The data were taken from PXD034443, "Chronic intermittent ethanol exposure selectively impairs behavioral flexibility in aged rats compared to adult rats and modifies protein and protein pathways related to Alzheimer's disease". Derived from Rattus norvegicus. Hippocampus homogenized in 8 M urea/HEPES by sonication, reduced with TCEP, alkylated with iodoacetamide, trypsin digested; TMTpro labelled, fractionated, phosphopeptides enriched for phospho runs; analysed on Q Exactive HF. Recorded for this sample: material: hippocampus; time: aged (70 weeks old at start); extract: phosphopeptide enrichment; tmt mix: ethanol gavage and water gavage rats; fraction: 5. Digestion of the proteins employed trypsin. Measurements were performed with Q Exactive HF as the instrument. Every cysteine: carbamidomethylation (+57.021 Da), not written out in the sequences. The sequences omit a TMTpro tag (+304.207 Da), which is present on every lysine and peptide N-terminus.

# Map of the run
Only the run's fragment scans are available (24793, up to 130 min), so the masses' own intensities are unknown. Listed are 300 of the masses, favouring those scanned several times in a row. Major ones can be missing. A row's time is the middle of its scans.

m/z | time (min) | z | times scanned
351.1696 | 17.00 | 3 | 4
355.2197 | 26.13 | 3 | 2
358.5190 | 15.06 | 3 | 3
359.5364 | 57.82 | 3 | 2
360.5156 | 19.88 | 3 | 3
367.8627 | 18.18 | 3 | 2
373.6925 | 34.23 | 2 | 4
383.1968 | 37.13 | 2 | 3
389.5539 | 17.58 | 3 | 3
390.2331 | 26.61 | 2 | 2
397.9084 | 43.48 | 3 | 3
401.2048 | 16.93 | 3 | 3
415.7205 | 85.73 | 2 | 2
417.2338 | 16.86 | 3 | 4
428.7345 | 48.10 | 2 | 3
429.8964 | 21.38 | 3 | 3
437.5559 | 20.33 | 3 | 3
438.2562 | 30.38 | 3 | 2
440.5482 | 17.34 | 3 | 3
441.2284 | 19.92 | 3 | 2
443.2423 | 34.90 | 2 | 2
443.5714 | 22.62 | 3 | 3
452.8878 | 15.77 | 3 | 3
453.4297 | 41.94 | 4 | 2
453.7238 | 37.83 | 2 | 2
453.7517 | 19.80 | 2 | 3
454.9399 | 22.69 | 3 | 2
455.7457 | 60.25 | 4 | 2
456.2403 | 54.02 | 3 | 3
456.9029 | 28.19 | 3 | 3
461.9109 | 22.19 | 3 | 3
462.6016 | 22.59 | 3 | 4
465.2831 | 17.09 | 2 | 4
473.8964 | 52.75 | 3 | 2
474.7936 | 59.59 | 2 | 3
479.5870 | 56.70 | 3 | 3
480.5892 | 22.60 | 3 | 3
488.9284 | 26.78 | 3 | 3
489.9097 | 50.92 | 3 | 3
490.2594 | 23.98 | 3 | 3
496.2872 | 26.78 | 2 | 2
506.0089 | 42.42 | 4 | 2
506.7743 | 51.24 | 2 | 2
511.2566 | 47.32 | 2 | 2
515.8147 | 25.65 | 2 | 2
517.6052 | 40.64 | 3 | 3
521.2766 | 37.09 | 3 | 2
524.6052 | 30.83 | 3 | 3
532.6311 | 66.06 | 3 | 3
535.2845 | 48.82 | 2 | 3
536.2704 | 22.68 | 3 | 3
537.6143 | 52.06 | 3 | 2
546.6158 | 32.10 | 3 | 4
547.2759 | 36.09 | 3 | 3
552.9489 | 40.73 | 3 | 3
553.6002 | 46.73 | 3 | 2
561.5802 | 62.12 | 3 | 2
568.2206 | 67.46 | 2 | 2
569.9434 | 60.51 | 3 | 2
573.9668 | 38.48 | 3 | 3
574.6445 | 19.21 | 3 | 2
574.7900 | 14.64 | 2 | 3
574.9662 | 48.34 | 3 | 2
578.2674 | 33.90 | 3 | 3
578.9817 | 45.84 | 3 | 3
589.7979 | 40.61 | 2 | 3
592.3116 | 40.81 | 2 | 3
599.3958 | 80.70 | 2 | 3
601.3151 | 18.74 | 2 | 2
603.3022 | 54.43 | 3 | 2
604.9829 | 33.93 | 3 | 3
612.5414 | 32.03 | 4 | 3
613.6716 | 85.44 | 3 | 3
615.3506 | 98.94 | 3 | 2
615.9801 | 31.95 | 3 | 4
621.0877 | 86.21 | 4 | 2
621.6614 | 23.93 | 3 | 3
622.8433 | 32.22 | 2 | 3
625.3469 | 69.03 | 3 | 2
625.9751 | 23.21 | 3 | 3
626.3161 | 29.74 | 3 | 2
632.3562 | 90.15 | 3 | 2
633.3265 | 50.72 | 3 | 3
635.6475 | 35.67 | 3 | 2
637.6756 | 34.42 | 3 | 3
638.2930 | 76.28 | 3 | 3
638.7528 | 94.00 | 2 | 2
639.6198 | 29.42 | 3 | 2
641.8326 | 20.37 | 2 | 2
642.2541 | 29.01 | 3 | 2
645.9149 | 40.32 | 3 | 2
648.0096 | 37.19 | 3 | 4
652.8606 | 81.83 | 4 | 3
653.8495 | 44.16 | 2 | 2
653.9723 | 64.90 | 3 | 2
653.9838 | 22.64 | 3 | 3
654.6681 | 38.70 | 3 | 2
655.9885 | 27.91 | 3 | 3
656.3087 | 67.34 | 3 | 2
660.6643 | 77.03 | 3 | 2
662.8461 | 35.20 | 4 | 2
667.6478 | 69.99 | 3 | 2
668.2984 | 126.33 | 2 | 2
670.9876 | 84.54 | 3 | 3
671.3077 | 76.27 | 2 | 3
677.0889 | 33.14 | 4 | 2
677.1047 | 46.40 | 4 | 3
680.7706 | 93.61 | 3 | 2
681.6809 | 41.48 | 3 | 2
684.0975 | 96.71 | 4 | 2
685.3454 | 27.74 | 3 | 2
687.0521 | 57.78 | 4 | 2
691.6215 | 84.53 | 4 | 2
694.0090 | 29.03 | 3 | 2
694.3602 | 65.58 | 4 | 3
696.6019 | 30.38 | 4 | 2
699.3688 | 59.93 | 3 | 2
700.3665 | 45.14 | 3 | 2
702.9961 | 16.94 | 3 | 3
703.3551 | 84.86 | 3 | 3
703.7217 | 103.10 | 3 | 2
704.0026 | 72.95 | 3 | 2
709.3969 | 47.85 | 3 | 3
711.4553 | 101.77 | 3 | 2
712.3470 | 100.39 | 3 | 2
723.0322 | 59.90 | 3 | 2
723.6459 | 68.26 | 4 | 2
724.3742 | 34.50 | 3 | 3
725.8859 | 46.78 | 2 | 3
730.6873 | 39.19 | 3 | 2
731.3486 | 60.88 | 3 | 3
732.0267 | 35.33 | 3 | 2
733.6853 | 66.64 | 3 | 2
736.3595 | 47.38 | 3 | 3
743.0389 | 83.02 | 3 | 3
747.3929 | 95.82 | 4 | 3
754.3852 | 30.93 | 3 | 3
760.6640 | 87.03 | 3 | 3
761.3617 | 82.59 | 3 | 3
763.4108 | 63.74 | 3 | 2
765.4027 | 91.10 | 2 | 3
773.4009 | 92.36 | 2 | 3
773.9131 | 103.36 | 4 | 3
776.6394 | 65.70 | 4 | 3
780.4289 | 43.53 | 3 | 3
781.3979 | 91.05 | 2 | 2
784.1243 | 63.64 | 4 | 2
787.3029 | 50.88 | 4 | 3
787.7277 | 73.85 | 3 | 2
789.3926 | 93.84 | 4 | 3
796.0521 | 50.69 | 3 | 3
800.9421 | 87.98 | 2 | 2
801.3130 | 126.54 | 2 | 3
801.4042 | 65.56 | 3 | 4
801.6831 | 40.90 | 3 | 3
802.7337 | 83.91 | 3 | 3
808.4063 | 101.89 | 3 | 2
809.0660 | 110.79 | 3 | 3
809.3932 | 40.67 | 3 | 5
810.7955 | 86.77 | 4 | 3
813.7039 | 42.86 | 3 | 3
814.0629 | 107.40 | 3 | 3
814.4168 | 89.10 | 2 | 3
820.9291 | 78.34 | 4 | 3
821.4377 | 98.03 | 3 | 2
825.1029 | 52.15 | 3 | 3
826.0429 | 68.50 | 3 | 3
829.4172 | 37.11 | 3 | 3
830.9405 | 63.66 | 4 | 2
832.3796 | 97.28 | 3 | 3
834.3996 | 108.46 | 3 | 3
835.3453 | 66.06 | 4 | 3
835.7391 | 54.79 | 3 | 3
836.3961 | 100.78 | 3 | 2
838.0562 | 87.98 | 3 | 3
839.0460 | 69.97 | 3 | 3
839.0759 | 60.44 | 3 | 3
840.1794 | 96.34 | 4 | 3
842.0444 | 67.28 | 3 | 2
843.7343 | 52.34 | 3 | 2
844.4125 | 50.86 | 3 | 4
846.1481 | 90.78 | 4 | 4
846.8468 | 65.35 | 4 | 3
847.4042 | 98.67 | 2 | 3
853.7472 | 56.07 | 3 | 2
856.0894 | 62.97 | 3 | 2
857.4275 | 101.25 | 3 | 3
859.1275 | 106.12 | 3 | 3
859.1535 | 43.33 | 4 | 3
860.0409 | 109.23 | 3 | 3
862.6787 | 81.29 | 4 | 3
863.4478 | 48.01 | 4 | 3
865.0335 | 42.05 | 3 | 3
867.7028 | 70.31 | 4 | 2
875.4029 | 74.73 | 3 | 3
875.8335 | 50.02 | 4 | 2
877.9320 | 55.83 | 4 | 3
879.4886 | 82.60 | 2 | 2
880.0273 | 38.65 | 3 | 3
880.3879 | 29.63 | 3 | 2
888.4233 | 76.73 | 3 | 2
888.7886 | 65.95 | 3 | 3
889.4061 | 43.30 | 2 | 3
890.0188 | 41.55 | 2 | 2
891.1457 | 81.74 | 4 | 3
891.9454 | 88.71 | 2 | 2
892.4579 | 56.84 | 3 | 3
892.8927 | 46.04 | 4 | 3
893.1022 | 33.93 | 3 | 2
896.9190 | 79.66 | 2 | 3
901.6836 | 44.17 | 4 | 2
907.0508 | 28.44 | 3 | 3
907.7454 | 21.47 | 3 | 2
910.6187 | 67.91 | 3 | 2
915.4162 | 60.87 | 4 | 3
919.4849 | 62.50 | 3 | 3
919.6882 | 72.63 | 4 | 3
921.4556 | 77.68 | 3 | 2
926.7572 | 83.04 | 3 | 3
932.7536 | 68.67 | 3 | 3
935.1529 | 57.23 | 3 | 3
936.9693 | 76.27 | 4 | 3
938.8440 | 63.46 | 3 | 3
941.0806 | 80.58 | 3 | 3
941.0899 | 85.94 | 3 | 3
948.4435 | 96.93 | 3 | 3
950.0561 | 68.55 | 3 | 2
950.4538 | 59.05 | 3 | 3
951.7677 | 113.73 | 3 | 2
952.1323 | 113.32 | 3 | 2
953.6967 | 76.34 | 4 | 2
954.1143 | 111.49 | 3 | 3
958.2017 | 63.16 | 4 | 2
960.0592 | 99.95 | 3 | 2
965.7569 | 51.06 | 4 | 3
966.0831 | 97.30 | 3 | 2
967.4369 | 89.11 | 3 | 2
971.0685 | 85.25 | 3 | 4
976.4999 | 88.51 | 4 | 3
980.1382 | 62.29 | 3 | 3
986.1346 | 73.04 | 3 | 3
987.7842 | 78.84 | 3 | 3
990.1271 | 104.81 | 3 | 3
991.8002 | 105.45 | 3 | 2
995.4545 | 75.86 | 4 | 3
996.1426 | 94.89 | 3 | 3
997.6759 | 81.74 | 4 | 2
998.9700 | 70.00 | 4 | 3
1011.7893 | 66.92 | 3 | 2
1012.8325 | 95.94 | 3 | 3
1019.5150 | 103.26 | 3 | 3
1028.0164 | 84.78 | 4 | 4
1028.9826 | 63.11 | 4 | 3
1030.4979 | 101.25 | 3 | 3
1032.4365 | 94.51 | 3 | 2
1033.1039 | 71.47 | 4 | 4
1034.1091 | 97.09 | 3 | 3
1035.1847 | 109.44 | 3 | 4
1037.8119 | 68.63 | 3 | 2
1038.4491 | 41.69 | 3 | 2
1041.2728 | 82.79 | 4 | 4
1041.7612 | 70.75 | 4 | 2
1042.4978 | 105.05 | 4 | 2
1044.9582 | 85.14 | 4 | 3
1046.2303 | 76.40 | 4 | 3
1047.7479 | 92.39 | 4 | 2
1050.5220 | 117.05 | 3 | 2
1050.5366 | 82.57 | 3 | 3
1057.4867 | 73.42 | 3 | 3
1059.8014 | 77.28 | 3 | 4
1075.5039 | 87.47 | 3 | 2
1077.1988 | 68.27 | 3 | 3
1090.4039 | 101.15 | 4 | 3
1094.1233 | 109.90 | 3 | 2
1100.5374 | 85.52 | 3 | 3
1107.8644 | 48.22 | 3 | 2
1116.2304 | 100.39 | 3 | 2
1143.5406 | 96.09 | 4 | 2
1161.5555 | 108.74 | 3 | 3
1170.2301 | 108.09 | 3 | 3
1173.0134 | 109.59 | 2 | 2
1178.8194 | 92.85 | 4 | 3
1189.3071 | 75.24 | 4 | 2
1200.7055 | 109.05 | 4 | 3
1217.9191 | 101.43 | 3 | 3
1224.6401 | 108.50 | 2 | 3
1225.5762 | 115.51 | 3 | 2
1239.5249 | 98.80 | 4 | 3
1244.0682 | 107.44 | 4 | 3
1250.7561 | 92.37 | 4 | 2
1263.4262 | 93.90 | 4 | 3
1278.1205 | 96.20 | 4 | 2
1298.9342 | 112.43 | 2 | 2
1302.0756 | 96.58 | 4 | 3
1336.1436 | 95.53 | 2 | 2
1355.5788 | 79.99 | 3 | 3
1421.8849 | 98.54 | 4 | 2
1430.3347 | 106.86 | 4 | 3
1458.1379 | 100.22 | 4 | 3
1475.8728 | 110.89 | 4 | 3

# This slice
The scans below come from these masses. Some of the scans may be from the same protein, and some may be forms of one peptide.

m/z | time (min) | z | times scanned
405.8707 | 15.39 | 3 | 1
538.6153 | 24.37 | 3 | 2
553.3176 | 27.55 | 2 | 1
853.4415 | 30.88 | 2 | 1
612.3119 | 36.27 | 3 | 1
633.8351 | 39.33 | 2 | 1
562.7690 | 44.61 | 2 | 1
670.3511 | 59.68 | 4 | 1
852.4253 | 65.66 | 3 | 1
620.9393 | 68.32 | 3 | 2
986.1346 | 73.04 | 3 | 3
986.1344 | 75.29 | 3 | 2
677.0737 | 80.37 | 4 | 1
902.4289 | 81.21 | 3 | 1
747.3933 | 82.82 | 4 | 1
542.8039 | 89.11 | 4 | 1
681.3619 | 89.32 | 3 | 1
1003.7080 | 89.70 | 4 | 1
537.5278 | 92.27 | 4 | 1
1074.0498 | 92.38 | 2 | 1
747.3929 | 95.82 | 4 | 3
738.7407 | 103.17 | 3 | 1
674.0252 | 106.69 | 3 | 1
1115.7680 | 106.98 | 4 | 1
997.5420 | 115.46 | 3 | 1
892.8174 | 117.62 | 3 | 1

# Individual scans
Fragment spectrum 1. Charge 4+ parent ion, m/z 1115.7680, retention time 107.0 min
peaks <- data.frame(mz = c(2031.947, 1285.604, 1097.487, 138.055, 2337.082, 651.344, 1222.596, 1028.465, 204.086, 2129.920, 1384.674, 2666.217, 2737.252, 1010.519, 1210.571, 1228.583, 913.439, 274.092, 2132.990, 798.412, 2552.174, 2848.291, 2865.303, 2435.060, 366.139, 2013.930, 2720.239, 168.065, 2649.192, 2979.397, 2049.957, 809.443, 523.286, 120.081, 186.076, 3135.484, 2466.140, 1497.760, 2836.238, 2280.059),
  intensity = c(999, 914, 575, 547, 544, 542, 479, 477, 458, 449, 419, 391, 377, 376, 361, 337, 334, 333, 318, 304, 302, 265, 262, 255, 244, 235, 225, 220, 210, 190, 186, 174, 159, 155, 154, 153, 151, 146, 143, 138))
Peak identities: y7 (809.443), y9 (1010.519), y11 (1222.596), y19 (2129.920), y22 (2435.060), b2 (523.286), b3 (651.344), b4 (798.412), b5 (913.439), b6 (1028.465), b8 (1228.583), b9 (1285.604), b10 (1384.674), b11 (1497.760), y19-H3PO4 (2031.947), y20-H3PO4 (2132.990), y21-H3PO4 (2280.059), y22-H3PO4 (2337.082), y24-H3PO4 (2552.174), y25-H3PO4 (2666.217), y26-H3PO4 (2737.252), y27-H3PO4 (2865.303), b7-H2O (1097.487), b8-H2O (1210.571), immonium F (120.081)
Top candidate: SMQFDDSIGVLQANSQGFTPPGMDRSS[+79.9663]PDNSPVHGMLR, 75%; SMQFDDSIGVLQANSQGFTPPGMDRS[+79.9663]SPDNSPVHGMLR, 15%; SMQFDDSIGVLQANSQGFT[+79.9663]PPGMDRSSPDNSPVHGMLR, 10%
Localization is not certain.

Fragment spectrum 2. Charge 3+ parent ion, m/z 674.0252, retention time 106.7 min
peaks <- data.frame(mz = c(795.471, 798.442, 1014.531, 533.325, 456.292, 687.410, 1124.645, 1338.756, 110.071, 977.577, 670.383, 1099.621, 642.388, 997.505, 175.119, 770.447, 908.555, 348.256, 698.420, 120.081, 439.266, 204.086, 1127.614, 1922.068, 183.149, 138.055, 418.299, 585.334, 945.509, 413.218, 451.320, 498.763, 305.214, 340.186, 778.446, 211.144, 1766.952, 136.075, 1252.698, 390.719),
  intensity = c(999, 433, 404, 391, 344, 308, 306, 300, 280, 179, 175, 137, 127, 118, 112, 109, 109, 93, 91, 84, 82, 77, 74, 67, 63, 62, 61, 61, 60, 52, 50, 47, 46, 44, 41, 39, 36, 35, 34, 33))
Peak identities: y1 (175.119), y4 (456.292), y5 (585.334), y6 (698.420), y7 (795.471), y8 (908.555), b1 (418.299), b2 (533.325), b3 (670.383), b4 (798.442), b5 (945.509), y4-NH3 (439.266), y7-NH3 (778.446), y9-H3PO4 (977.577), y10-H3PO4 (1124.645), y11-H3PO4 (1252.698), b4-H2O²⁺ (390.719), b6-H3PO4 (1014.531), b7-H3PO4 (1127.614), a3 (642.388), a4 (770.447), int. LP-CO (183.149), int. LP (211.144), int. PLE (340.186), immonium H (110.071), immonium F (120.081), tag ion (305.214)
Top candidate: LDHQFS[+79.9663]LPLEPALR, 99%

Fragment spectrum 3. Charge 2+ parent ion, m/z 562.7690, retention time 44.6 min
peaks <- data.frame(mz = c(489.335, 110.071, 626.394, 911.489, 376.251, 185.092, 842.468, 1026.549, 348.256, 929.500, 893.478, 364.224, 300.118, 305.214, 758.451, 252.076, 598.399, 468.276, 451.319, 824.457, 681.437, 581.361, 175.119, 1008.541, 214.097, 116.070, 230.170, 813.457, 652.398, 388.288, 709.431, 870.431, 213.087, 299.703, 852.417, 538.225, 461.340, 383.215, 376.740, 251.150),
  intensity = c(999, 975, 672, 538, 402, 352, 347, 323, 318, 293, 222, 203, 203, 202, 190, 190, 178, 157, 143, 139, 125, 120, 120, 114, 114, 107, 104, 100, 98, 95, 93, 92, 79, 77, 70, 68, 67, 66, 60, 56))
Peak identities: y1 (116.070), b1 (376.251), b2 (489.335), b3 (626.394), b4²⁺ (364.224), b5 (842.468), y2-H3PO4 (185.092), y3-H3PO4 (300.118), y5-H3PO4 (538.225), b4-H2O (709.431), b5-H2O (824.457), b6-H3PO4 (911.489), a1 (348.256), a2 (461.340), a3 (598.399), int. LH (251.150), immonium H (110.071), tag ion (305.214)
Top candidate: ALHTDS[+79.9663]P, 99%

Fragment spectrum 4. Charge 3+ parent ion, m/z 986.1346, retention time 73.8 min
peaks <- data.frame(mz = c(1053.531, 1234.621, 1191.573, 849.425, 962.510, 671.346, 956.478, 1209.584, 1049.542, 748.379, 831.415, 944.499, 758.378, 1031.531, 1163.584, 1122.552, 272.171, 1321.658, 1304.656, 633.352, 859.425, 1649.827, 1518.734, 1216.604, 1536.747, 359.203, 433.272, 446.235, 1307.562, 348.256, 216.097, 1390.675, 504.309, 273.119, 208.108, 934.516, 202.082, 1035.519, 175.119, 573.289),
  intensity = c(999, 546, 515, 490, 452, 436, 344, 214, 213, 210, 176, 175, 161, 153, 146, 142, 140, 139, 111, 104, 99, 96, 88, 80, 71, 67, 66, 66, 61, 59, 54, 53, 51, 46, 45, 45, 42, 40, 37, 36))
Peak identities: y1 (175.119), y2 (272.171), y3 (359.203), y4 (446.235), y6 (671.346), y7 (758.378), y8 (859.425), y9 (956.478), y10 (1053.531), y12 (1307.562), b1 (433.272), b2 (504.309), b3 (633.352), b4 (748.379), b5 (849.425), b6 (962.510), b7 (1049.542), b8 (1163.584), b9 (1234.621), b10 (1321.658), b12 (1536.747), b13 (1649.827), y10-H2O (1035.519), y11-H3PO4 (1122.552), y12-H3PO4 (1209.584), b5-H2O (831.415), b6-H2O (944.499), b7-H2O (1031.531), b9-H2O (1216.604), b11-H2O (1390.675), b12-H2O (1518.734), a6 (934.516), int. SN (202.082), int. SQ (216.097), int. SNA (273.119)
Top candidate: QAEDTISNASSQLSS[+79.9663]PPTSPQSSPR, 95%

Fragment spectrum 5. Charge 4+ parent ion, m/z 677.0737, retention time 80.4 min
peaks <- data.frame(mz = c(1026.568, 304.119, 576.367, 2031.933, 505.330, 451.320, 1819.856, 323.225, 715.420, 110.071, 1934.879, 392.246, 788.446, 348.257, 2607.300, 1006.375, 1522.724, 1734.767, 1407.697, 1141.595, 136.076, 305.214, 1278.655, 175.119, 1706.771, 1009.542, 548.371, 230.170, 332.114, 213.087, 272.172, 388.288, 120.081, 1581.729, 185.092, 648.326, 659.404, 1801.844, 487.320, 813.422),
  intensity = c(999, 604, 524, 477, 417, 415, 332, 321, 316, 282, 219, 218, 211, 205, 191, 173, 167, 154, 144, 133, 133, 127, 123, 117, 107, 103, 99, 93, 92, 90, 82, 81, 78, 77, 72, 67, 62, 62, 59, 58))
Peak identities: y1 (175.119), y2 (272.172), y6 (715.420), y9 (1026.568), y10 (1141.595), y11 (1278.655), y12 (1407.697), y13 (1522.724), b1 (392.246), b2 (505.330), b3 (576.367), b5 (788.446), y7-NH3 (813.422), y9-NH3 (1009.542), y15-H3PO4 (1706.771), y16-H3PO4 (1819.856), y17-H3PO4 (1934.879), y18-H3PO4 (2031.933), b2-H2O (487.320), b12-H3PO4 (1581.729), a3 (548.371), int. PD-CO (185.092), int. PD (213.087), immonium H (110.071), tag ion (305.214)
Top candidate: SLAPDLS[+79.9663]DDEHDPVDSISRPR, 99%

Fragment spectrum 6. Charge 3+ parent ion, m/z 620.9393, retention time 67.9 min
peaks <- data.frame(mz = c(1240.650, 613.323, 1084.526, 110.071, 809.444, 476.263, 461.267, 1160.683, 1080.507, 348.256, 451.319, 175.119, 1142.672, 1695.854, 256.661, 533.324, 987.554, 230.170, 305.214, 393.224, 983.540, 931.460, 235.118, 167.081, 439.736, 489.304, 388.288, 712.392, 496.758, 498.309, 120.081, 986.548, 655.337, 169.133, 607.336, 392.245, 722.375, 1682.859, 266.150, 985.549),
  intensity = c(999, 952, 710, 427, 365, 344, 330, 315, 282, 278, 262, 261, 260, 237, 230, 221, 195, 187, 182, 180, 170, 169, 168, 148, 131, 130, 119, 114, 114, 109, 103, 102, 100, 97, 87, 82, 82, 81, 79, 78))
Peak identities: y1 (175.119), y4 (476.263), y5 (613.323), y6 (712.392), y7 (809.444), b1 (392.245), y8-H3PO4²⁺ (439.736), y9-H3PO4²⁺ (496.758), b2-H3PO4 (461.267), immonium H (110.071), tag ion (305.214)
Top candidate: SS[+79.9663]PDNS[+79.9663]PVHGMLR, 99%

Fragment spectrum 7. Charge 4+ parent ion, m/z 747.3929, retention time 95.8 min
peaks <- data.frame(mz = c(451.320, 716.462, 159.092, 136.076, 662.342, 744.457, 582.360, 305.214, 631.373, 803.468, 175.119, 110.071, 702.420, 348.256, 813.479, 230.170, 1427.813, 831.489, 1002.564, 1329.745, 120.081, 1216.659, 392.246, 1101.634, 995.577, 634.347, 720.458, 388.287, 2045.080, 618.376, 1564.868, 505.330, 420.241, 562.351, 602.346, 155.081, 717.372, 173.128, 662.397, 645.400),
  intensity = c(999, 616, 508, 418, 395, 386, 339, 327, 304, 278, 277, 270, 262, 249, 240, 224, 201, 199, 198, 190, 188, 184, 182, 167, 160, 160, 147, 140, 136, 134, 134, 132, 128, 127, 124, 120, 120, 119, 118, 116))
Peak identities: y1 (451.320), y3 (645.400), y4 (702.420), y5 (803.468), y7 (1002.564), y8 (1101.634), y9 (1216.659), y10 (1329.745), b1 (392.246), b2 (505.330), b3 (562.351), b4-H3PO4 (631.373), b5-H3PO4 (744.457), b6-H3PO4 (831.489), immonium H (110.071), tag ion (305.214)
Top candidate: SLGS[+79.9663]LSQGSANATVLDVAQTGGHK, 85%; SLGSLS[+79.9663]QGSANATVLDVAQTGGHK, 10%
Localization is not certain.

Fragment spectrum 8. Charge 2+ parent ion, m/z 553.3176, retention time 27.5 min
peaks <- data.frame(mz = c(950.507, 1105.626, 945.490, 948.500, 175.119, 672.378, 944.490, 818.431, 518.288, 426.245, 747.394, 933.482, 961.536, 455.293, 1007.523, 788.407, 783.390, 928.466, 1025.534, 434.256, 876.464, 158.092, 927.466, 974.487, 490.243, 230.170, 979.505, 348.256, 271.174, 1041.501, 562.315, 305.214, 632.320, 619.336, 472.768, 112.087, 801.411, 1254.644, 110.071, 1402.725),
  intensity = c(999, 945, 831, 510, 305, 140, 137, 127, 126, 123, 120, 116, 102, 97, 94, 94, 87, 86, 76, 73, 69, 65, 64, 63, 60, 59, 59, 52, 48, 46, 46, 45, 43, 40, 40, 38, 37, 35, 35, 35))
Peak identities: y1 (175.119), y6 (672.378), b1 (434.256), b2 (562.315), b3 (619.336), b4 (747.394), b5 (818.431), y1-NH3 (158.092), y2-NH3 (271.174), b5-NH3 (801.411), precursor (1105.626), immonium R-NH3 (112.087), tag ion (305.214)
Top candidate: EQGQALR, 99%

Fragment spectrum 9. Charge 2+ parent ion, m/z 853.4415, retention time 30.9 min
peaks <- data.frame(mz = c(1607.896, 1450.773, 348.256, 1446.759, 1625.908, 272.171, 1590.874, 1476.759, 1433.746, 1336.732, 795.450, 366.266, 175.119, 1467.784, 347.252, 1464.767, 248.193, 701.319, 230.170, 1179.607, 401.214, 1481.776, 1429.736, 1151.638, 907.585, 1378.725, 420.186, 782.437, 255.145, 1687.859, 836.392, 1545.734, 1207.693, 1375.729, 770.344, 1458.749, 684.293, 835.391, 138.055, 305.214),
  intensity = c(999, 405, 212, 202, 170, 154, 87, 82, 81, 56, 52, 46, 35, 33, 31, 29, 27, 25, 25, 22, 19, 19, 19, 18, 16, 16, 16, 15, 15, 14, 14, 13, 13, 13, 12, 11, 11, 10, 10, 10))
Peak identities: y1 (175.119), y2 (272.171), y3 (401.214), y6 (701.319), y2-NH3 (255.145), y6-NH3 (684.293), y7-H3PO4 (770.344), b3-H3PO4 (907.585), b6-H3PO4 (1207.693), b7-H3PO4 (1336.732), tag ion (305.214)
Top candidate: TKS[+79.9663]NGEEPR, 80%; T[+79.9663]KSNGEEPR, 10%
Localization is not certain.

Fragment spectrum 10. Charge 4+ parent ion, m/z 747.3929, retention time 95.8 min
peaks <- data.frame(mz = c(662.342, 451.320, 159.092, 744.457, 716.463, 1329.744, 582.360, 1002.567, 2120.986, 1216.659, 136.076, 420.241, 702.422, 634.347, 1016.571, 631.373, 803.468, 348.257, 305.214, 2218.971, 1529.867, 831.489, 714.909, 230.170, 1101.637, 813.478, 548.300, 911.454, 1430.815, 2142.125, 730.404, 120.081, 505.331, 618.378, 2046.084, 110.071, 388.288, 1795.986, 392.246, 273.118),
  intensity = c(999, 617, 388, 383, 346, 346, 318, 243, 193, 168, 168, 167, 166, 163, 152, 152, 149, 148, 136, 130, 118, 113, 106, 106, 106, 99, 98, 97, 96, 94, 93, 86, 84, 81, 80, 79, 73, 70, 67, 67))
Same precursor as scan 7 and at about the same time. The peaks in common include that scan's b2, y1, y4, y5, y7, y8, y9 and y10.
Peak identities: y1 (451.320), y4 (702.422), y5 (803.468), y7 (1002.567), y8 (1101.637), y9 (1216.659), y10 (1329.744), y11²⁺ (714.909), y12 (1529.867), b1 (392.246), b2 (505.331), b4-H3PO4 (631.373), b5-H3PO4 (744.457), b6-H3PO4 (831.489), b6-H2O (911.454), b8-H3PO4 (1016.571), int. SQG (273.118), immonium H (110.071), tag ion (305.214)
Top candidate: SLGS[+79.9663]LSQGSANATVLDVAQTGGHK, 95%

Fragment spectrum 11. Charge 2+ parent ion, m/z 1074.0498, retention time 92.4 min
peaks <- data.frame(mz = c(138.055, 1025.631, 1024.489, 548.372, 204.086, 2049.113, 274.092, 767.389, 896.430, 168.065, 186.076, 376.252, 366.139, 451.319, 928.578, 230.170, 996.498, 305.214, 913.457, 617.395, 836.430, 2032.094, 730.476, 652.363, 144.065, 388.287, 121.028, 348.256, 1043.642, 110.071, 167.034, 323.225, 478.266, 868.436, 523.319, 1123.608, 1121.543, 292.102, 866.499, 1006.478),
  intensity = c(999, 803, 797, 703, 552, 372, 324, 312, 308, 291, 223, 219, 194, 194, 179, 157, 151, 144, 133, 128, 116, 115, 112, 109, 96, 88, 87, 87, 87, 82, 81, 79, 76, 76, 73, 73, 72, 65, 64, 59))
Peak identities: y1 (451.319), y2 (548.372), y7 (1123.608), b1 (376.252), b2 (523.319), b3 (652.363), b4 (767.389), b5 (896.430), b6 (1024.489), b7 (1121.543), y3-H3PO4 (617.395), y4-H3PO4 (730.476), y6-H3PO4 (928.578), y7-H3PO4 (1025.631), b6-H2O (1006.478), a1 (348.256), a5 (868.436), a6 (996.498), tag ion (305.214)
Top candidate: AFEDEQPPTLS[+79.9663]PK, 99%

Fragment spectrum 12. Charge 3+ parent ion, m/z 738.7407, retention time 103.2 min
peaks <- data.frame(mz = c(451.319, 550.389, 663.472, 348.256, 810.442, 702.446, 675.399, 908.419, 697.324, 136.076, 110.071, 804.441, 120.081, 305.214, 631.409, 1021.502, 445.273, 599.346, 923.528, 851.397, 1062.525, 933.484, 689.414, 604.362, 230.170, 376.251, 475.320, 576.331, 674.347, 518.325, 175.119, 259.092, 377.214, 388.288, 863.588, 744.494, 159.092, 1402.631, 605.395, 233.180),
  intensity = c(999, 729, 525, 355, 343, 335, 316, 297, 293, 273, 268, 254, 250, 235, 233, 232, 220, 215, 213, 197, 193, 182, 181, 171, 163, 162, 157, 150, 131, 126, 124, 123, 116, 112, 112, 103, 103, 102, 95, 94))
Peak identities: y1 (451.319), y2 (550.389), y3 (663.472), y5 (863.588), b1 (376.251), b4 (697.324), b6 (851.397), b7 (908.419), b8 (1021.502), b2-H3PO4 (445.273), b4-H3PO4 (599.346), b7-H3PO4 (810.442), b8-H3PO4 (923.528), a1 (348.256), tag ion (305.214)
Top candidate: AS[+79.9663]PGPGGLSGGESLLVK, 99%

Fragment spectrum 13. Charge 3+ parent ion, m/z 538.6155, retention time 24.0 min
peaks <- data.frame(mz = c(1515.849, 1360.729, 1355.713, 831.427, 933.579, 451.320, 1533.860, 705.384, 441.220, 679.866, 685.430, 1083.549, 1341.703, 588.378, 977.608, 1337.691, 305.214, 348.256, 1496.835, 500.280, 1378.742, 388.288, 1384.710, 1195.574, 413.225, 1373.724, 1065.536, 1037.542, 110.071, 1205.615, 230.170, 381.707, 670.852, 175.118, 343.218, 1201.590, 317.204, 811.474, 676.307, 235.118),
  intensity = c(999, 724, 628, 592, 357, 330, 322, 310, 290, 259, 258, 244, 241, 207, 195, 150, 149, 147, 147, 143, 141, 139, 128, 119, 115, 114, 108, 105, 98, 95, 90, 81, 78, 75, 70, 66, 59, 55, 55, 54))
Peak identities: y1 (451.320), y2 (588.378), y3 (685.430), y3²⁺ (343.218), b3 (705.384), b4²⁺ (381.707), y5-H3PO4 (811.474), b5-H3PO4 (831.427), b7-H3PO4 (1065.536), immonium H (110.071), tag ion (305.214)
Top candidate: REDGS[+79.9663]PHK, 99%

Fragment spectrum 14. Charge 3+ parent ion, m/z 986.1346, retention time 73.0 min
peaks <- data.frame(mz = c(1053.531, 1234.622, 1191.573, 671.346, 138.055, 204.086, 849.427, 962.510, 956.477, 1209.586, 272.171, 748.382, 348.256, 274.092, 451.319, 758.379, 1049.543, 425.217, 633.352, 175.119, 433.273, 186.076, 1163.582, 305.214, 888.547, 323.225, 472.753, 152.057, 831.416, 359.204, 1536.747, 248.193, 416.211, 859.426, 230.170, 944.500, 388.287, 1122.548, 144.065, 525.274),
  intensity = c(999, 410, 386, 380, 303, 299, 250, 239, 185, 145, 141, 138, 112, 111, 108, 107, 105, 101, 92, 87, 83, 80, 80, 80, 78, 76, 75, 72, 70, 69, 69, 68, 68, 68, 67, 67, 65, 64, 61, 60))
The same precursor as scan 4. The peaks in common include scan 4's y1, y2, y3, y6, y7, y8, y9 and y10.
Peak identities: y1 (175.119), y2 (272.171), y3 (359.204), y6 (671.346), y7 (758.379), y8 (859.426), y9 (956.477), y10 (1053.531), b1 (433.273), b3 (633.352), b4 (748.382), b5 (849.427), b6 (962.510), b7 (1049.543), b8 (1163.582), b9 (1234.622), b12 (1536.747), y11-H3PO4 (1122.548), y12-H3PO4 (1209.586), b5-H2O (831.416), b6-H2O (944.500), int. TISN (416.211), tag ion (305.214)
Top candidate: QAEDTISNASSQLSS[+79.9663]PPTSPQSSPR, 95%

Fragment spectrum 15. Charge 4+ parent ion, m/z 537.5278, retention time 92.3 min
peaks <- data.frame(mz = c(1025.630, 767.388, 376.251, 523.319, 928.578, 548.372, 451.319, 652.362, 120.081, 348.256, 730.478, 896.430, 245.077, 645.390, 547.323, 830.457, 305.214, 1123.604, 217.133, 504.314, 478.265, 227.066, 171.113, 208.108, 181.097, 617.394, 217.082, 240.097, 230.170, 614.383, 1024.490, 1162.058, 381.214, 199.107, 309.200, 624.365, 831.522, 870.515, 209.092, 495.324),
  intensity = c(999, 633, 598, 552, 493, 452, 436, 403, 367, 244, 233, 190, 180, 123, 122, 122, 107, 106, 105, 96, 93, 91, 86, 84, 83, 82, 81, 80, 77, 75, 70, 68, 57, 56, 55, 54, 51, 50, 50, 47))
Same neutral mass as scan 11, at another charge and at about the same time. Recurring here: that scan's b2, b3, b4, b5, b6, y1, y2 and y7.
Peak identities: y1 (451.319), y2 (548.372), y7 (1123.604), b1 (376.251), b2 (523.319), b3 (652.362), b4 (767.388), b5 (896.430), b6 (1024.490), y3-H3PO4 (617.394), y3-H3PO4²⁺ (309.200), y4-H3PO4 (730.478), y5-H3PO4 (831.522), y6-H3PO4 (928.578), y7-H3PO4 (1025.630), a1 (348.256), a2 (495.324), a3 (624.365), int. PT-CO (171.113), int. PT-H2O (181.097), int. PT (199.107), int. ED-CO (217.082), int. ED-H2O (227.066), int. ED (245.077), immonium F (120.081), tag ion (305.214)
Top candidate: AFEDEQPPTLS[+79.9663]PK, 99%

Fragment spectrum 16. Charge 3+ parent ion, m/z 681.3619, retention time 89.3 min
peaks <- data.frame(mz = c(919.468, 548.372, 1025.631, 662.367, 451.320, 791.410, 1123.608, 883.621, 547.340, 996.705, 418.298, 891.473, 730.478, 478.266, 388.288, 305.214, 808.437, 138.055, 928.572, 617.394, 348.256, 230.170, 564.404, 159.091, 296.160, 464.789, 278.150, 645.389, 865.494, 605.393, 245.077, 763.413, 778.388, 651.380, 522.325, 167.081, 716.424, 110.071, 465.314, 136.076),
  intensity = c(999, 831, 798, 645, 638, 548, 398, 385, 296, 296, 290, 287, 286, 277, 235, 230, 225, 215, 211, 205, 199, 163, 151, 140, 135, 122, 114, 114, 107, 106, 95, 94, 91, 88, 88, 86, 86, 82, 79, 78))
Peak identities: y1 (451.320), y2 (548.372), y7 (1123.608), b1 (418.298), b2 (547.340), b3 (662.367), b4 (791.410), b5 (919.468), y3-H3PO4 (617.394), y4-H3PO4 (730.478), y6-H3PO4 (928.572), y6-H3PO4²⁺ (464.789), y7-H3PO4 (1025.631), a4 (763.413), a5 (891.473), int. ED (245.077), int. PPT-H2O (278.150), int. PPT (296.160), tag ion (305.214)
Top candidate: LEDEQPPTLS[+79.9663]PK, 99%

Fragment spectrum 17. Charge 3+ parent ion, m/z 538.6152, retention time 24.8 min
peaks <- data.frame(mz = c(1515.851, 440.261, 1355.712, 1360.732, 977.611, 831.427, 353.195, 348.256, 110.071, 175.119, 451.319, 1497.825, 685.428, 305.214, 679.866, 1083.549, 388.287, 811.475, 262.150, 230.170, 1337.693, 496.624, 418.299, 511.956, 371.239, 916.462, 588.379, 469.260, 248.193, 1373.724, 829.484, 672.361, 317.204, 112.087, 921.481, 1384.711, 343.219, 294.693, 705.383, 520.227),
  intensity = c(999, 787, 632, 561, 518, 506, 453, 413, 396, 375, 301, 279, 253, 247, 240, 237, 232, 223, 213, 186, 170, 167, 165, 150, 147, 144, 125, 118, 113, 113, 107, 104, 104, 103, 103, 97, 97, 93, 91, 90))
The same precursor as scan 13. Shared peaks include scan 13's b3, y1, y2, y3 and y3²⁺.
Peak identities: y1 (451.319), y2 (588.379), y2²⁺ (294.693), y3 (685.428), y3²⁺ (343.219), b3 (705.383), b3²⁺ (353.195), y5-H3PO4 (811.475), b5-H3PO4 (831.427), immonium H (110.071), immonium R-NH3 (112.087), tag ion (305.214)
Top candidate: REDGS[+79.9663]PHK, 98%

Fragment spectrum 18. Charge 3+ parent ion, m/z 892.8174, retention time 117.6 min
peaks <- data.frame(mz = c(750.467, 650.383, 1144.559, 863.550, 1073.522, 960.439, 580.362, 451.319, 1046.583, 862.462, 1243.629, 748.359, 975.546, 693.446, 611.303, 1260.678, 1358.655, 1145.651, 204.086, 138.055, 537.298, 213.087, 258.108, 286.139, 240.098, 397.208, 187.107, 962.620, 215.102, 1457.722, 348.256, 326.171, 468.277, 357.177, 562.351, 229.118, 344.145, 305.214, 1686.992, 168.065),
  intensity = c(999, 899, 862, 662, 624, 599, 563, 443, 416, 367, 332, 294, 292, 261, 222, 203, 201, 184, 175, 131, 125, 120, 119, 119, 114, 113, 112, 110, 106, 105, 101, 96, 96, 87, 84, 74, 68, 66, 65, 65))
Peak identities: y1 (451.319), y2 (580.362), y3 (693.446), y4 (750.467), y5 (863.550), y6 (962.620), b1 (468.277), b3 (748.359), b5 (960.439), b6 (1073.522), b7 (1144.559), b8 (1243.629), b9 (1358.655), b10 (1457.722), y2-H2O (562.351), b2-H3PO4 (537.298), b3-H3PO4 (650.383), b5-H3PO4 (862.462), b6-H3PO4 (975.546), b7-H3PO4 (1046.583), b8-H3PO4 (1145.651), b9-H3PO4 (1260.678), int. VD-CO (187.107), int. PD (213.087), int. VD (215.102), int. DL (229.118), int. EQ-H2O (240.098), int. EQ (258.108), int. AVD (286.139), int. IPD (326.171), int. DVE (344.145), int. VEQ (357.177), int. PDLA (397.208), int. PDLAVD (611.303), tag ion (305.214)
Top candidate: YS[+79.9663]IPDLAVDVEQVIGLEK, 99%

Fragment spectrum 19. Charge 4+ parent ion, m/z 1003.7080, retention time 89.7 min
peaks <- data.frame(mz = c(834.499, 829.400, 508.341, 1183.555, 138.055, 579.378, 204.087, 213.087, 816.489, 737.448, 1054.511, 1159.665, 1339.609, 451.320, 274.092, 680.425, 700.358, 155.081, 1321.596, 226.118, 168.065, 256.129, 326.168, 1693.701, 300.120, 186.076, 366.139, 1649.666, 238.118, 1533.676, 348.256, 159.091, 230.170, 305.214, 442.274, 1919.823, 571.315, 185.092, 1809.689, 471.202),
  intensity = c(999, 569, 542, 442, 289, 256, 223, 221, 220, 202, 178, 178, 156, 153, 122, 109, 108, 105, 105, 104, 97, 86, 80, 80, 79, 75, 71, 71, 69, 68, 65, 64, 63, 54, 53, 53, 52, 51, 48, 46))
Peak identities: y1 (451.320), y2 (508.341), y3 (579.378), y4 (680.425), y5 (737.448), y6 (834.499), y9 (1159.665), b1 (442.274), b2 (571.315), b3 (700.358), b4 (829.400), b6 (1054.511), b7 (1183.555), b11 (1649.666), b12 (1809.689), y6-H2O (816.489), b9-H3PO4 (1339.609), int. PG (155.081), int. SP (185.092), int. PD (213.087), int. PQ (226.118), int. ASP-H2O (238.118), int. ASP (256.129), int. SPD (300.120), int. PDL (326.168), int. PQMN (471.202), immonium W (159.091), tag ion (305.214)
Top candidate: HEEEPQESS[+79.9663]PDCPQMNWQTASPDLPGTAGK, 80%; HEEEPQES[+79.9663]SPDCPQMNWQTASPDLPGTAGK, 15%
Localization is not certain.

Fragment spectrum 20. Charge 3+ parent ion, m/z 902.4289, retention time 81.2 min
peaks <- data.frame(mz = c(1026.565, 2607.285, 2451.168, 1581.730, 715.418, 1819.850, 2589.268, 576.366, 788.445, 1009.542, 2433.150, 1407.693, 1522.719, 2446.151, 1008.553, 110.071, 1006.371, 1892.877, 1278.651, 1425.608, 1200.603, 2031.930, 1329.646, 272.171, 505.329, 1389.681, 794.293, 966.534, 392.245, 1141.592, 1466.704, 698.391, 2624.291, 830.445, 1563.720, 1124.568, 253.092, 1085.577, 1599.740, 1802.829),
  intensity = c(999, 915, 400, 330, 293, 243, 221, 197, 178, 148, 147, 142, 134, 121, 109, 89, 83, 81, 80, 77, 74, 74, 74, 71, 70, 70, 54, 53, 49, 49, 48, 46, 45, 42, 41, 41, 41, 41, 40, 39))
The same neutral mass as scan 5, in a different charge state. The peaks in common include that scan's b5, y2, y6, y9, y10, y11, y12 and y13.
Peak identities: y2 (272.171), y6 (715.418), y7 (830.445), y9 (1026.565), y10 (1141.592), y11 (1278.651), y12 (1407.693), y13 (1522.719), b1 (392.245), b2 (505.329), b3 (576.366), b5 (788.445), y6-NH3 (698.391), y9-H2O (1008.553), y9-NH3 (1009.542), y10-NH3 (1124.568), y12-H2O (1389.681), y16-H3PO4 (1819.850), y18-H3PO4 (2031.930), b8-H3PO4 (1085.577), b9-H3PO4 (1200.603), b10-H3PO4 (1329.646), b11-H3PO4 (1466.704), b12-H3PO4 (1581.730), b15-H3PO4 (1892.877), int. HD (253.092), immonium H (110.071)
Top candidate: SLAPDLS[+79.9663]DDEHDPVDSISRPR, 99%

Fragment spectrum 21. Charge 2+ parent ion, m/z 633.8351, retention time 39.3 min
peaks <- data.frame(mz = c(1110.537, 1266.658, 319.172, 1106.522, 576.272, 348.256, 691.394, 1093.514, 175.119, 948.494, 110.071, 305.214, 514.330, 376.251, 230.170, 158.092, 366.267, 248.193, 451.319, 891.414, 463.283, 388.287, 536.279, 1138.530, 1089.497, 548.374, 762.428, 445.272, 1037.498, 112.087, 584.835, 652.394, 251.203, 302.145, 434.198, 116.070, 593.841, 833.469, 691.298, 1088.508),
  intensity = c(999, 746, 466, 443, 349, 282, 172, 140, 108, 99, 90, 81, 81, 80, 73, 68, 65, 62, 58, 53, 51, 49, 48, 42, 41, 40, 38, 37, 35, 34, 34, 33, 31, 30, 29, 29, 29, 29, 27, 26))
Peak identities: y1 (175.119), y3 (319.172), y4 (434.198), y6 (576.272), y7 (691.298), y9 (891.414), b1 (376.251), b2 (463.283), b4 (691.394), b5 (762.428), b6 (833.469), b7 (948.494), y1-NH3 (158.092), y3-NH3 (302.145), b2-H2O (445.272), a1 (348.256), a3 (548.374), precursor (1266.658), immonium R-NH3 (112.087), tag ion (305.214)
Top candidate: ASLDAADSGR, 99%

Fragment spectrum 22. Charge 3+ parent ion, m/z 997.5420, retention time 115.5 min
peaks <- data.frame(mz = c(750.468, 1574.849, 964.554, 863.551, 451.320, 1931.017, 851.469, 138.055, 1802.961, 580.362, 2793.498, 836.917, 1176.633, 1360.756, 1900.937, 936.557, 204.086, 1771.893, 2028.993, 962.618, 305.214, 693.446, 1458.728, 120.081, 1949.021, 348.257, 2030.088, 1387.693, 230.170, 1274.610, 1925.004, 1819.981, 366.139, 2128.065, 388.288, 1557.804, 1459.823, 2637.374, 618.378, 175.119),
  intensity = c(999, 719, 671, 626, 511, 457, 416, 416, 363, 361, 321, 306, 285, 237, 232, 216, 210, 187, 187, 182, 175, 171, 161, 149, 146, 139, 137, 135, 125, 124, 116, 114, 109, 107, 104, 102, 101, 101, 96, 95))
Compared with scan 18, this peptide measures about 314.17 Da heavier. The peaks in common include scan 18's y1, y2, y3, y4, y5 and y6. Moved by the same mass: that scan's b5 to 1274.610 (b8 here), b6 to 1387.693 (b9 here), b7 to 1458.728 (b10 here), b8 to 1557.804 (b11 here), b10 to 1771.893 (b13 here).
Peak identities: y1 (451.320), y2 (580.362), y3 (693.446), y4 (750.468), y5 (863.551), y6 (962.618), b8 (1274.610), b9 (1387.693), b10 (1458.728), b11 (1557.804), b12²⁺ (836.917), b13 (1771.893), b14 (1900.937), b15 (2028.993), b16 (2128.065), b5-H3PO4 (851.469), b6-H3PO4 (964.554), b8-H3PO4 (1176.633), b10-H3PO4 (1360.756), b11-H3PO4 (1459.823), b12-H3PO4 (1574.849), b14-H3PO4 (1802.961), b15-H3PO4 (1931.017), b16-H3PO4 (2030.088), a1 (348.257), tag ion (305.214)
Top candidate: ASRYS[+79.9663]IPDLAVDVEQVIGLEK, 70%; AS[+79.9663]RYSIPDLAVDVEQVIGLEK, 25%
Localization is not certain.

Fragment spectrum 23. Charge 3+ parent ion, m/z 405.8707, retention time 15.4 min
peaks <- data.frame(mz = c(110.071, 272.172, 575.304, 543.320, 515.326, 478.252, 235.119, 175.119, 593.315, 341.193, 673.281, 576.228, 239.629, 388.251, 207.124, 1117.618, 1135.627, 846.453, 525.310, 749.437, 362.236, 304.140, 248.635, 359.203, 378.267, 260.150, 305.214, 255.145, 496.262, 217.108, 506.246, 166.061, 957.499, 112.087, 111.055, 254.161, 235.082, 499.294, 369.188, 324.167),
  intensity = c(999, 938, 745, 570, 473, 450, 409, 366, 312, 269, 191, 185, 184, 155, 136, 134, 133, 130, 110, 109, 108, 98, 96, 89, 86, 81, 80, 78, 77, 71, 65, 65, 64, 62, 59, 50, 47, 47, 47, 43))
Peak identities: y1 (175.119), y2 (272.172), y4 (576.228), y5 (673.281), b2 (543.320), y2-H2O (254.161), y2-NH3 (255.145), y3-H3PO4 (341.193), y4-H3PO4 (478.252), y4-H3PO4²⁺ (239.629), y5-H3PO4 (575.304), b2-H2O (525.310), b5-H3PO4 (846.453), a1 (378.267), a2 (515.326), int. HP-CO (207.124), int. HP (235.119), immonium H (110.071), immonium R-NH3 (112.087), tag ion (305.214)
Top candidate: THPHS[+79.9663]PR, 99%

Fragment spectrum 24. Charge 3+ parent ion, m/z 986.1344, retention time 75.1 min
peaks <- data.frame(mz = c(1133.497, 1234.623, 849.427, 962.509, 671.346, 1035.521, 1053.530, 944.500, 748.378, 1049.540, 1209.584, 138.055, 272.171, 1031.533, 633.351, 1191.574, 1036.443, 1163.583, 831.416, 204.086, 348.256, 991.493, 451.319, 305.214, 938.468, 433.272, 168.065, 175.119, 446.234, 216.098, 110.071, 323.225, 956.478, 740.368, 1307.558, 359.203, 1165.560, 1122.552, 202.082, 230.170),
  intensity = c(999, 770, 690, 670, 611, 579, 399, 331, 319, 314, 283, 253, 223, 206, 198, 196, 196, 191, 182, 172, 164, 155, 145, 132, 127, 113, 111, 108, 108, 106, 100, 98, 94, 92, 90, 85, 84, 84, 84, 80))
The same precursor as scan 4. A modification may sit on another residue here, which would move the fragments between the two sites. The peaks in common include scan 4's b8, b9, y1, y2, y3, y4, y6 and y12.
Peak identities: y1 (175.119), y2 (272.171), y3 (359.203), y4 (446.234), y6 (671.346), y9 (1036.443), y10 (1133.497), y12 (1307.558), b1 (433.272), b3 (633.351), b4 (748.378), b5 (849.427), b6 (962.509), b7 (1049.540), b8 (1163.583), b9 (1234.623), y7-H3PO4 (740.368), y9-H3PO4 (938.468), y10-H3PO4 (1035.521), y11-H3PO4 (1122.552), y12-H3PO4 (1209.584), b5-H2O (831.416), b6-H2O (944.500), b7-H2O (1031.533), int. SN (202.082), int. SQ (216.098), tag ion (305.214)
Top candidate: QAEDTISNASSQLSSPPTS[+79.9663]PQSSPR, 98%

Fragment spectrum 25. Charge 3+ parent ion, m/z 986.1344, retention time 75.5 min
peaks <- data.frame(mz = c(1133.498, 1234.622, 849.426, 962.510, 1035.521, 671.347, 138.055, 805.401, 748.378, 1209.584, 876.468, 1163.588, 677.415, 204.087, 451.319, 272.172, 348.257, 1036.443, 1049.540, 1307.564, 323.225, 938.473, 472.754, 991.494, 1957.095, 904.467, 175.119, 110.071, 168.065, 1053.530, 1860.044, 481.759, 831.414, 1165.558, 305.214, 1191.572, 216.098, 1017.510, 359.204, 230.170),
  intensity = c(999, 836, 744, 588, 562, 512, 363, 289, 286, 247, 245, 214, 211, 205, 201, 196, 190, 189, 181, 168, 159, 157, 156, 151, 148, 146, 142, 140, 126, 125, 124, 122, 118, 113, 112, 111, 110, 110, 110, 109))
The same precursor as scan 24 and at about the same time. Shared peaks include that scan's b9, y1, y2, y3, y6, y9, y10 and y12.
Peak identities: y1 (175.119), y2 (272.172), y3 (359.204), y6 (671.347), y9 (1036.443), y10 (1133.498), y12 (1307.564), b4 (748.378), b5 (849.426), b6 (962.510), b7 (1049.540), b8 (1163.588), b9 (1234.622), y9-H3PO4 (938.473), y10-H3PO4 (1035.521), y12-H3PO4 (1209.584), b5-H2O (831.414), int. SQ (216.098), tag ion (305.214)
Top candidate: QAEDTISNASSQLSSPPTS[+79.9663]PQSSPR, 95%

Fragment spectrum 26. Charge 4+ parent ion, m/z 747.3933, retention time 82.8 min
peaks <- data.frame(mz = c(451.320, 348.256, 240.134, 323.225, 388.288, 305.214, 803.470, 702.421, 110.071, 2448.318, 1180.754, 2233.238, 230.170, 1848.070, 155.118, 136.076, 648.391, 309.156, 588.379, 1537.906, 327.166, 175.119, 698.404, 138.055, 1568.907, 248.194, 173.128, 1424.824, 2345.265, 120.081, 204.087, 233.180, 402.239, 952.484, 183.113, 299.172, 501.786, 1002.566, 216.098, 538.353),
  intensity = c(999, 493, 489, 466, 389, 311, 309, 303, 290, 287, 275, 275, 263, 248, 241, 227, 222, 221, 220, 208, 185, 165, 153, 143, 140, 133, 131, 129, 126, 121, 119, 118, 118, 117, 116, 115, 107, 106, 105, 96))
Peak identities: y1 (451.320), y2 (588.379), y4 (702.421), y5 (803.470), y5²⁺ (402.239), y7 (1002.566), y7²⁺ (501.786), int. GSA (216.098), int. VAQ (299.172), immonium H (110.071), tag ion (305.214)
Top candidate: T[+79.9663]RSLSQGSANATVLDVAQTGGHK, 35%; SLGS[+79.9663]LSQGSANATVLDVAQTGGHK, 25%; S[+79.9663]LGSLSQGSANATVLDVAQTGGHK, 10%; SLGSLS[+79.9663]QGSANATVLDVAQTGGHK, 10%

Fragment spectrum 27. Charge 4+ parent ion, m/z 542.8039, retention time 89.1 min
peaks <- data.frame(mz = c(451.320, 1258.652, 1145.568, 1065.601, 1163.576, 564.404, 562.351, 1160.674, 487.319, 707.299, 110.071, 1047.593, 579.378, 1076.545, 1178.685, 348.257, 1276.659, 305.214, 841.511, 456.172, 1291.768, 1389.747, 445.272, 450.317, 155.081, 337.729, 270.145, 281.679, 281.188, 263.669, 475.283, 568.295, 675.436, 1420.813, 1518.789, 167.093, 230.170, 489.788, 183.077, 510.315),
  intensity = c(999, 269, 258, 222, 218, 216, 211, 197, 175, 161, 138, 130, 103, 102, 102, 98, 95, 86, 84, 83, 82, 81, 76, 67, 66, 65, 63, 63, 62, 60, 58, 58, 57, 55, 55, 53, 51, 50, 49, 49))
Peak identities: y1 (451.320), y2 (579.378), b7 (1076.545), b8 (1163.576), b9 (1276.659), b10 (1389.747), b11 (1518.789), y2-NH3 (562.351), y2-NH3²⁺ (281.679), b2-H3PO4 (487.319), b6-H3PO4 (841.511), b7-H3PO4²⁺ (489.788), b8-H3PO4 (1065.601), b8-H2O (1145.568), b9-H3PO4 (1178.685), b9-H2O (1258.652), b10-H3PO4 (1291.768), b11-H3PO4 (1420.813), immonium H (110.071), tag ion (305.214)
Top candidate: LS[+79.9663]PTVGHSLIEAQK, 95%

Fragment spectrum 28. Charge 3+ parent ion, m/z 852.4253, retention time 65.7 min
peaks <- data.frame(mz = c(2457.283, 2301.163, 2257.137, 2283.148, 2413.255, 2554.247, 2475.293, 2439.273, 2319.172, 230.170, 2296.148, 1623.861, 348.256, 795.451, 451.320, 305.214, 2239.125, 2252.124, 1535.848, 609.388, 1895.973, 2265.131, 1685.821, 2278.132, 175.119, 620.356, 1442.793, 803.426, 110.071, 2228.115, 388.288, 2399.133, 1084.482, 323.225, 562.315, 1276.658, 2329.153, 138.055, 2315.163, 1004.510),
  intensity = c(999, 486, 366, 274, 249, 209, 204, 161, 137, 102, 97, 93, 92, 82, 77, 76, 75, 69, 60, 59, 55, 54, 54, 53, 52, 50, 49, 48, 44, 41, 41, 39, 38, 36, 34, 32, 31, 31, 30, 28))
Peak identities: y1 (451.320), y3 (609.388), y5 (795.451), b3-H2O (562.315), b9-H2O (1276.658), tag ion (305.214)
Top candidate: STSFRQGPEES[+79.9663]GLGEGTK, 25%; S[+79.9663]TSFRQGPEESGLGEGTK, 15%; STS[+79.9663]FRQGPEESGLGEGTK, 10%; ST[+79.9663]SFRQGPEESGLGEGTK, 5%
Localization is not certain.

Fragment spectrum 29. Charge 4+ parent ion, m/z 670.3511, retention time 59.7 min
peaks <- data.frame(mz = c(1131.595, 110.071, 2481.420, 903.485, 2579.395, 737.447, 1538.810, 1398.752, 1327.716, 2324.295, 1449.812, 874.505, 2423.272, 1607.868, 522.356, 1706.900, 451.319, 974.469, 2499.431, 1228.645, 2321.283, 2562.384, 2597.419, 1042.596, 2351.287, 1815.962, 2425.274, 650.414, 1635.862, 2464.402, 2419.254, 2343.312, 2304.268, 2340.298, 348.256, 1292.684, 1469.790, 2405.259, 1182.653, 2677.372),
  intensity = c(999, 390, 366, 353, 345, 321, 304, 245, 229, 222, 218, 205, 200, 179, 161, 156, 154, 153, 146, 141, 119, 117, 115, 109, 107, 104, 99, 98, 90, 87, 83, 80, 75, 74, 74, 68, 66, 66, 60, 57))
Peak identities: y1 (451.319), y2 (522.356), y3 (650.414), y4 (737.447), y5 (874.505), y7 (1042.596), b5 (903.485), b7 (1131.595), b8 (1228.645), b9 (1327.716), b10 (1398.752), b11 (1469.790), y9-H3PO4 (1182.653), y12-H3PO4 (1449.812), b12-H3PO4 (1538.810), b13-H3PO4 (1635.862), b14-H3PO4 (1706.900), immonium H (110.071)
Top candidate: REPTDLDPVAAS[+79.9663]PAHSQAK, 99%

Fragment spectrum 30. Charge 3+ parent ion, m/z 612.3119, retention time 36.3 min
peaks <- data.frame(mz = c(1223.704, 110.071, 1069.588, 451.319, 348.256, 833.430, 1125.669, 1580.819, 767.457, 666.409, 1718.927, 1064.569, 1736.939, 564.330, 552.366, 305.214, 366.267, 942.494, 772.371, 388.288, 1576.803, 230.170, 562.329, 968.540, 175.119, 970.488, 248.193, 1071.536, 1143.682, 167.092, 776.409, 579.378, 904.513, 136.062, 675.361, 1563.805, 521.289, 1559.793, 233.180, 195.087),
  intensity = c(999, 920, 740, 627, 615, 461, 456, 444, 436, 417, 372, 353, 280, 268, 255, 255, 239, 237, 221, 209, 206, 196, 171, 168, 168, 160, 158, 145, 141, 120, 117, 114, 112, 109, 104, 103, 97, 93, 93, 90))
Peak identities: y1 (451.319), y2 (579.378), y3 (666.409), y4 (767.457), y5 (904.513), b4-H3PO4 (675.361), b5-H3PO4 (776.409), b6-H3PO4 (833.430), b7-H3PO4 (970.488), b8-H3PO4 (1071.536), immonium H (110.071), tag ion (305.214)
Top candidate: S[+79.9663]DSVTGHTSQK, 70%; SDS[+79.9663]VTGHTSQK, 25%; SDSVT[+79.9663]GHTSQK, 5%
Localization is not certain.

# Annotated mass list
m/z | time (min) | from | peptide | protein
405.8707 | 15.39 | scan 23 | THPHS[+79.9663]PR | Usp6nl
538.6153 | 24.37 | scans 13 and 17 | REDGS[+79.9663]PHK | Usp6nl
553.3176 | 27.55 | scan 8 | EQGQALR | Slc1a3
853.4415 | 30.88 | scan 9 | TKS[+79.9663]NGEEPR (site uncertain) | Slc1a3
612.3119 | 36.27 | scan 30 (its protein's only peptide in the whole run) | S[+79.9663]DSVTGHTSQK (site uncertain) | Birc6 (rests on one peptide)
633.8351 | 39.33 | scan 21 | ASLDAADSGR | Rapgef2
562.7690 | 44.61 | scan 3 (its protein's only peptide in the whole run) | ALHTDS[+79.9663]P | Dll1 (or a close relative) (rests on one peptide)
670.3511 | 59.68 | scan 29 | REPTDLDPVAAS[+79.9663]PAHSQAK | Myo18a
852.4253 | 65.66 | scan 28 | STSFRQGPEES[+79.9663]GLGEGTK (only a guess) | Myo18a, if the peptide is right
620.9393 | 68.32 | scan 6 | SS[+79.9663]PDNS[+79.9663]PVHGMLR | Kcnma1
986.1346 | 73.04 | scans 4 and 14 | QAEDTISNASSQLSS[+79.9663]PPTSPQSSPR | Rapgef2
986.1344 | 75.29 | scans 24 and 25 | QAEDTISNASSQLSSPPTS[+79.9663]PQSSPR | Rapgef2
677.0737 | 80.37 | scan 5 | SLAPDLS[+79.9663]DDEHDPVDSISRPR | Myo18a
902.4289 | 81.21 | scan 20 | SLAPDLS[+79.9663]DDEHDPVDSISRPR | Myo18a
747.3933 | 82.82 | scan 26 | T[+79.9663]RSLSQGSANATVLDVAQTGGHK (only a guess) | -
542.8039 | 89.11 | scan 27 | LS[+79.9663]PTVGHSLIEAQK | Hdac4
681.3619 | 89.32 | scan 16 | LEDEQPPTLS[+79.9663]PK | Kcnma1
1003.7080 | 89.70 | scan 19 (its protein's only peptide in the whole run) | HEEEPQESS[+79.9663]PDCPQMNWQTASPDLPGTAGK (site uncertain) | Cnst (rests on one peptide)
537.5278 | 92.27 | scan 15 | AFEDEQPPTLS[+79.9663]PK | a variant or close relative of Kcnma1
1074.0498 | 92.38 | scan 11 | AFEDEQPPTLS[+79.9663]PK | a variant or close relative of Kcnma1
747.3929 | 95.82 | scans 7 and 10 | SLGS[+79.9663]LSQGSANATVLDVAQTGGHK | Rapgef2
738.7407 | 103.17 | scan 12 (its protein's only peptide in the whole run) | AS[+79.9663]PGPGGLSGGESLLVK | Strn4 (rests on one peptide)
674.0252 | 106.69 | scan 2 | LDHQFS[+79.9663]LPLEPALR | Hdac4
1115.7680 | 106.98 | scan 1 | SMQFDDSIGVLQANSQGFTPPGMDRSS[+79.9663]PDNSPVHGMLR (site uncertain) | Kcnma1
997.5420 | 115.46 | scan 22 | ASRYS[+79.9663]IPDLAVDVEQVIGLEK (site uncertain) | Rapgef2
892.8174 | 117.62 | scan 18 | YS[+79.9663]IPDLAVDVEQVIGLEK | Rapgef2

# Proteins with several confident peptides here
- Scans 1, 6, 11, 15 and 16: 4 peptides of Calcium-activated potassium channel subunit alpha-1 (Kcnma1, Q62976) or of its close relatives.
- Scans 2 and 27: 2 peptides of Histone deacetylase 4 (Hdac4, Q99P99). These scans cover residues 53-66 and 1027-1040 of its 1077 residues.
- Scans 4, 7, 10, 14, 18, 21, 22, 24 and 25: 5 peptides of Rap guanine nucleotide exchange factor 2 (Rapgef2, F1M386). These scans cover residues 497-517, 930-953, 1101-1125 and 1236-1245 of its 1496 residues.
- Scans 5, 20 and 29: 2 peptides of Myosin XVIIIa (Myo18a, A0A8I6ATN3). These scans cover residues 329-347 and 2024-2044 of its 2064 residues. Scan 28 may belong here too.
- Scans 8 and 9: 2 peptides of Excitatory amino acid transporter 1 (Slc1a3, P24942). These scans cover residues 2-10 and 262-268 of its 543 residues.
- Scans 13, 17 and 23: 2 peptides of USP6 N-terminal-like protein (Usp6nl, A0A8I6AXD4). These scans cover residues 422-429 and 591-597 of its 839 residues.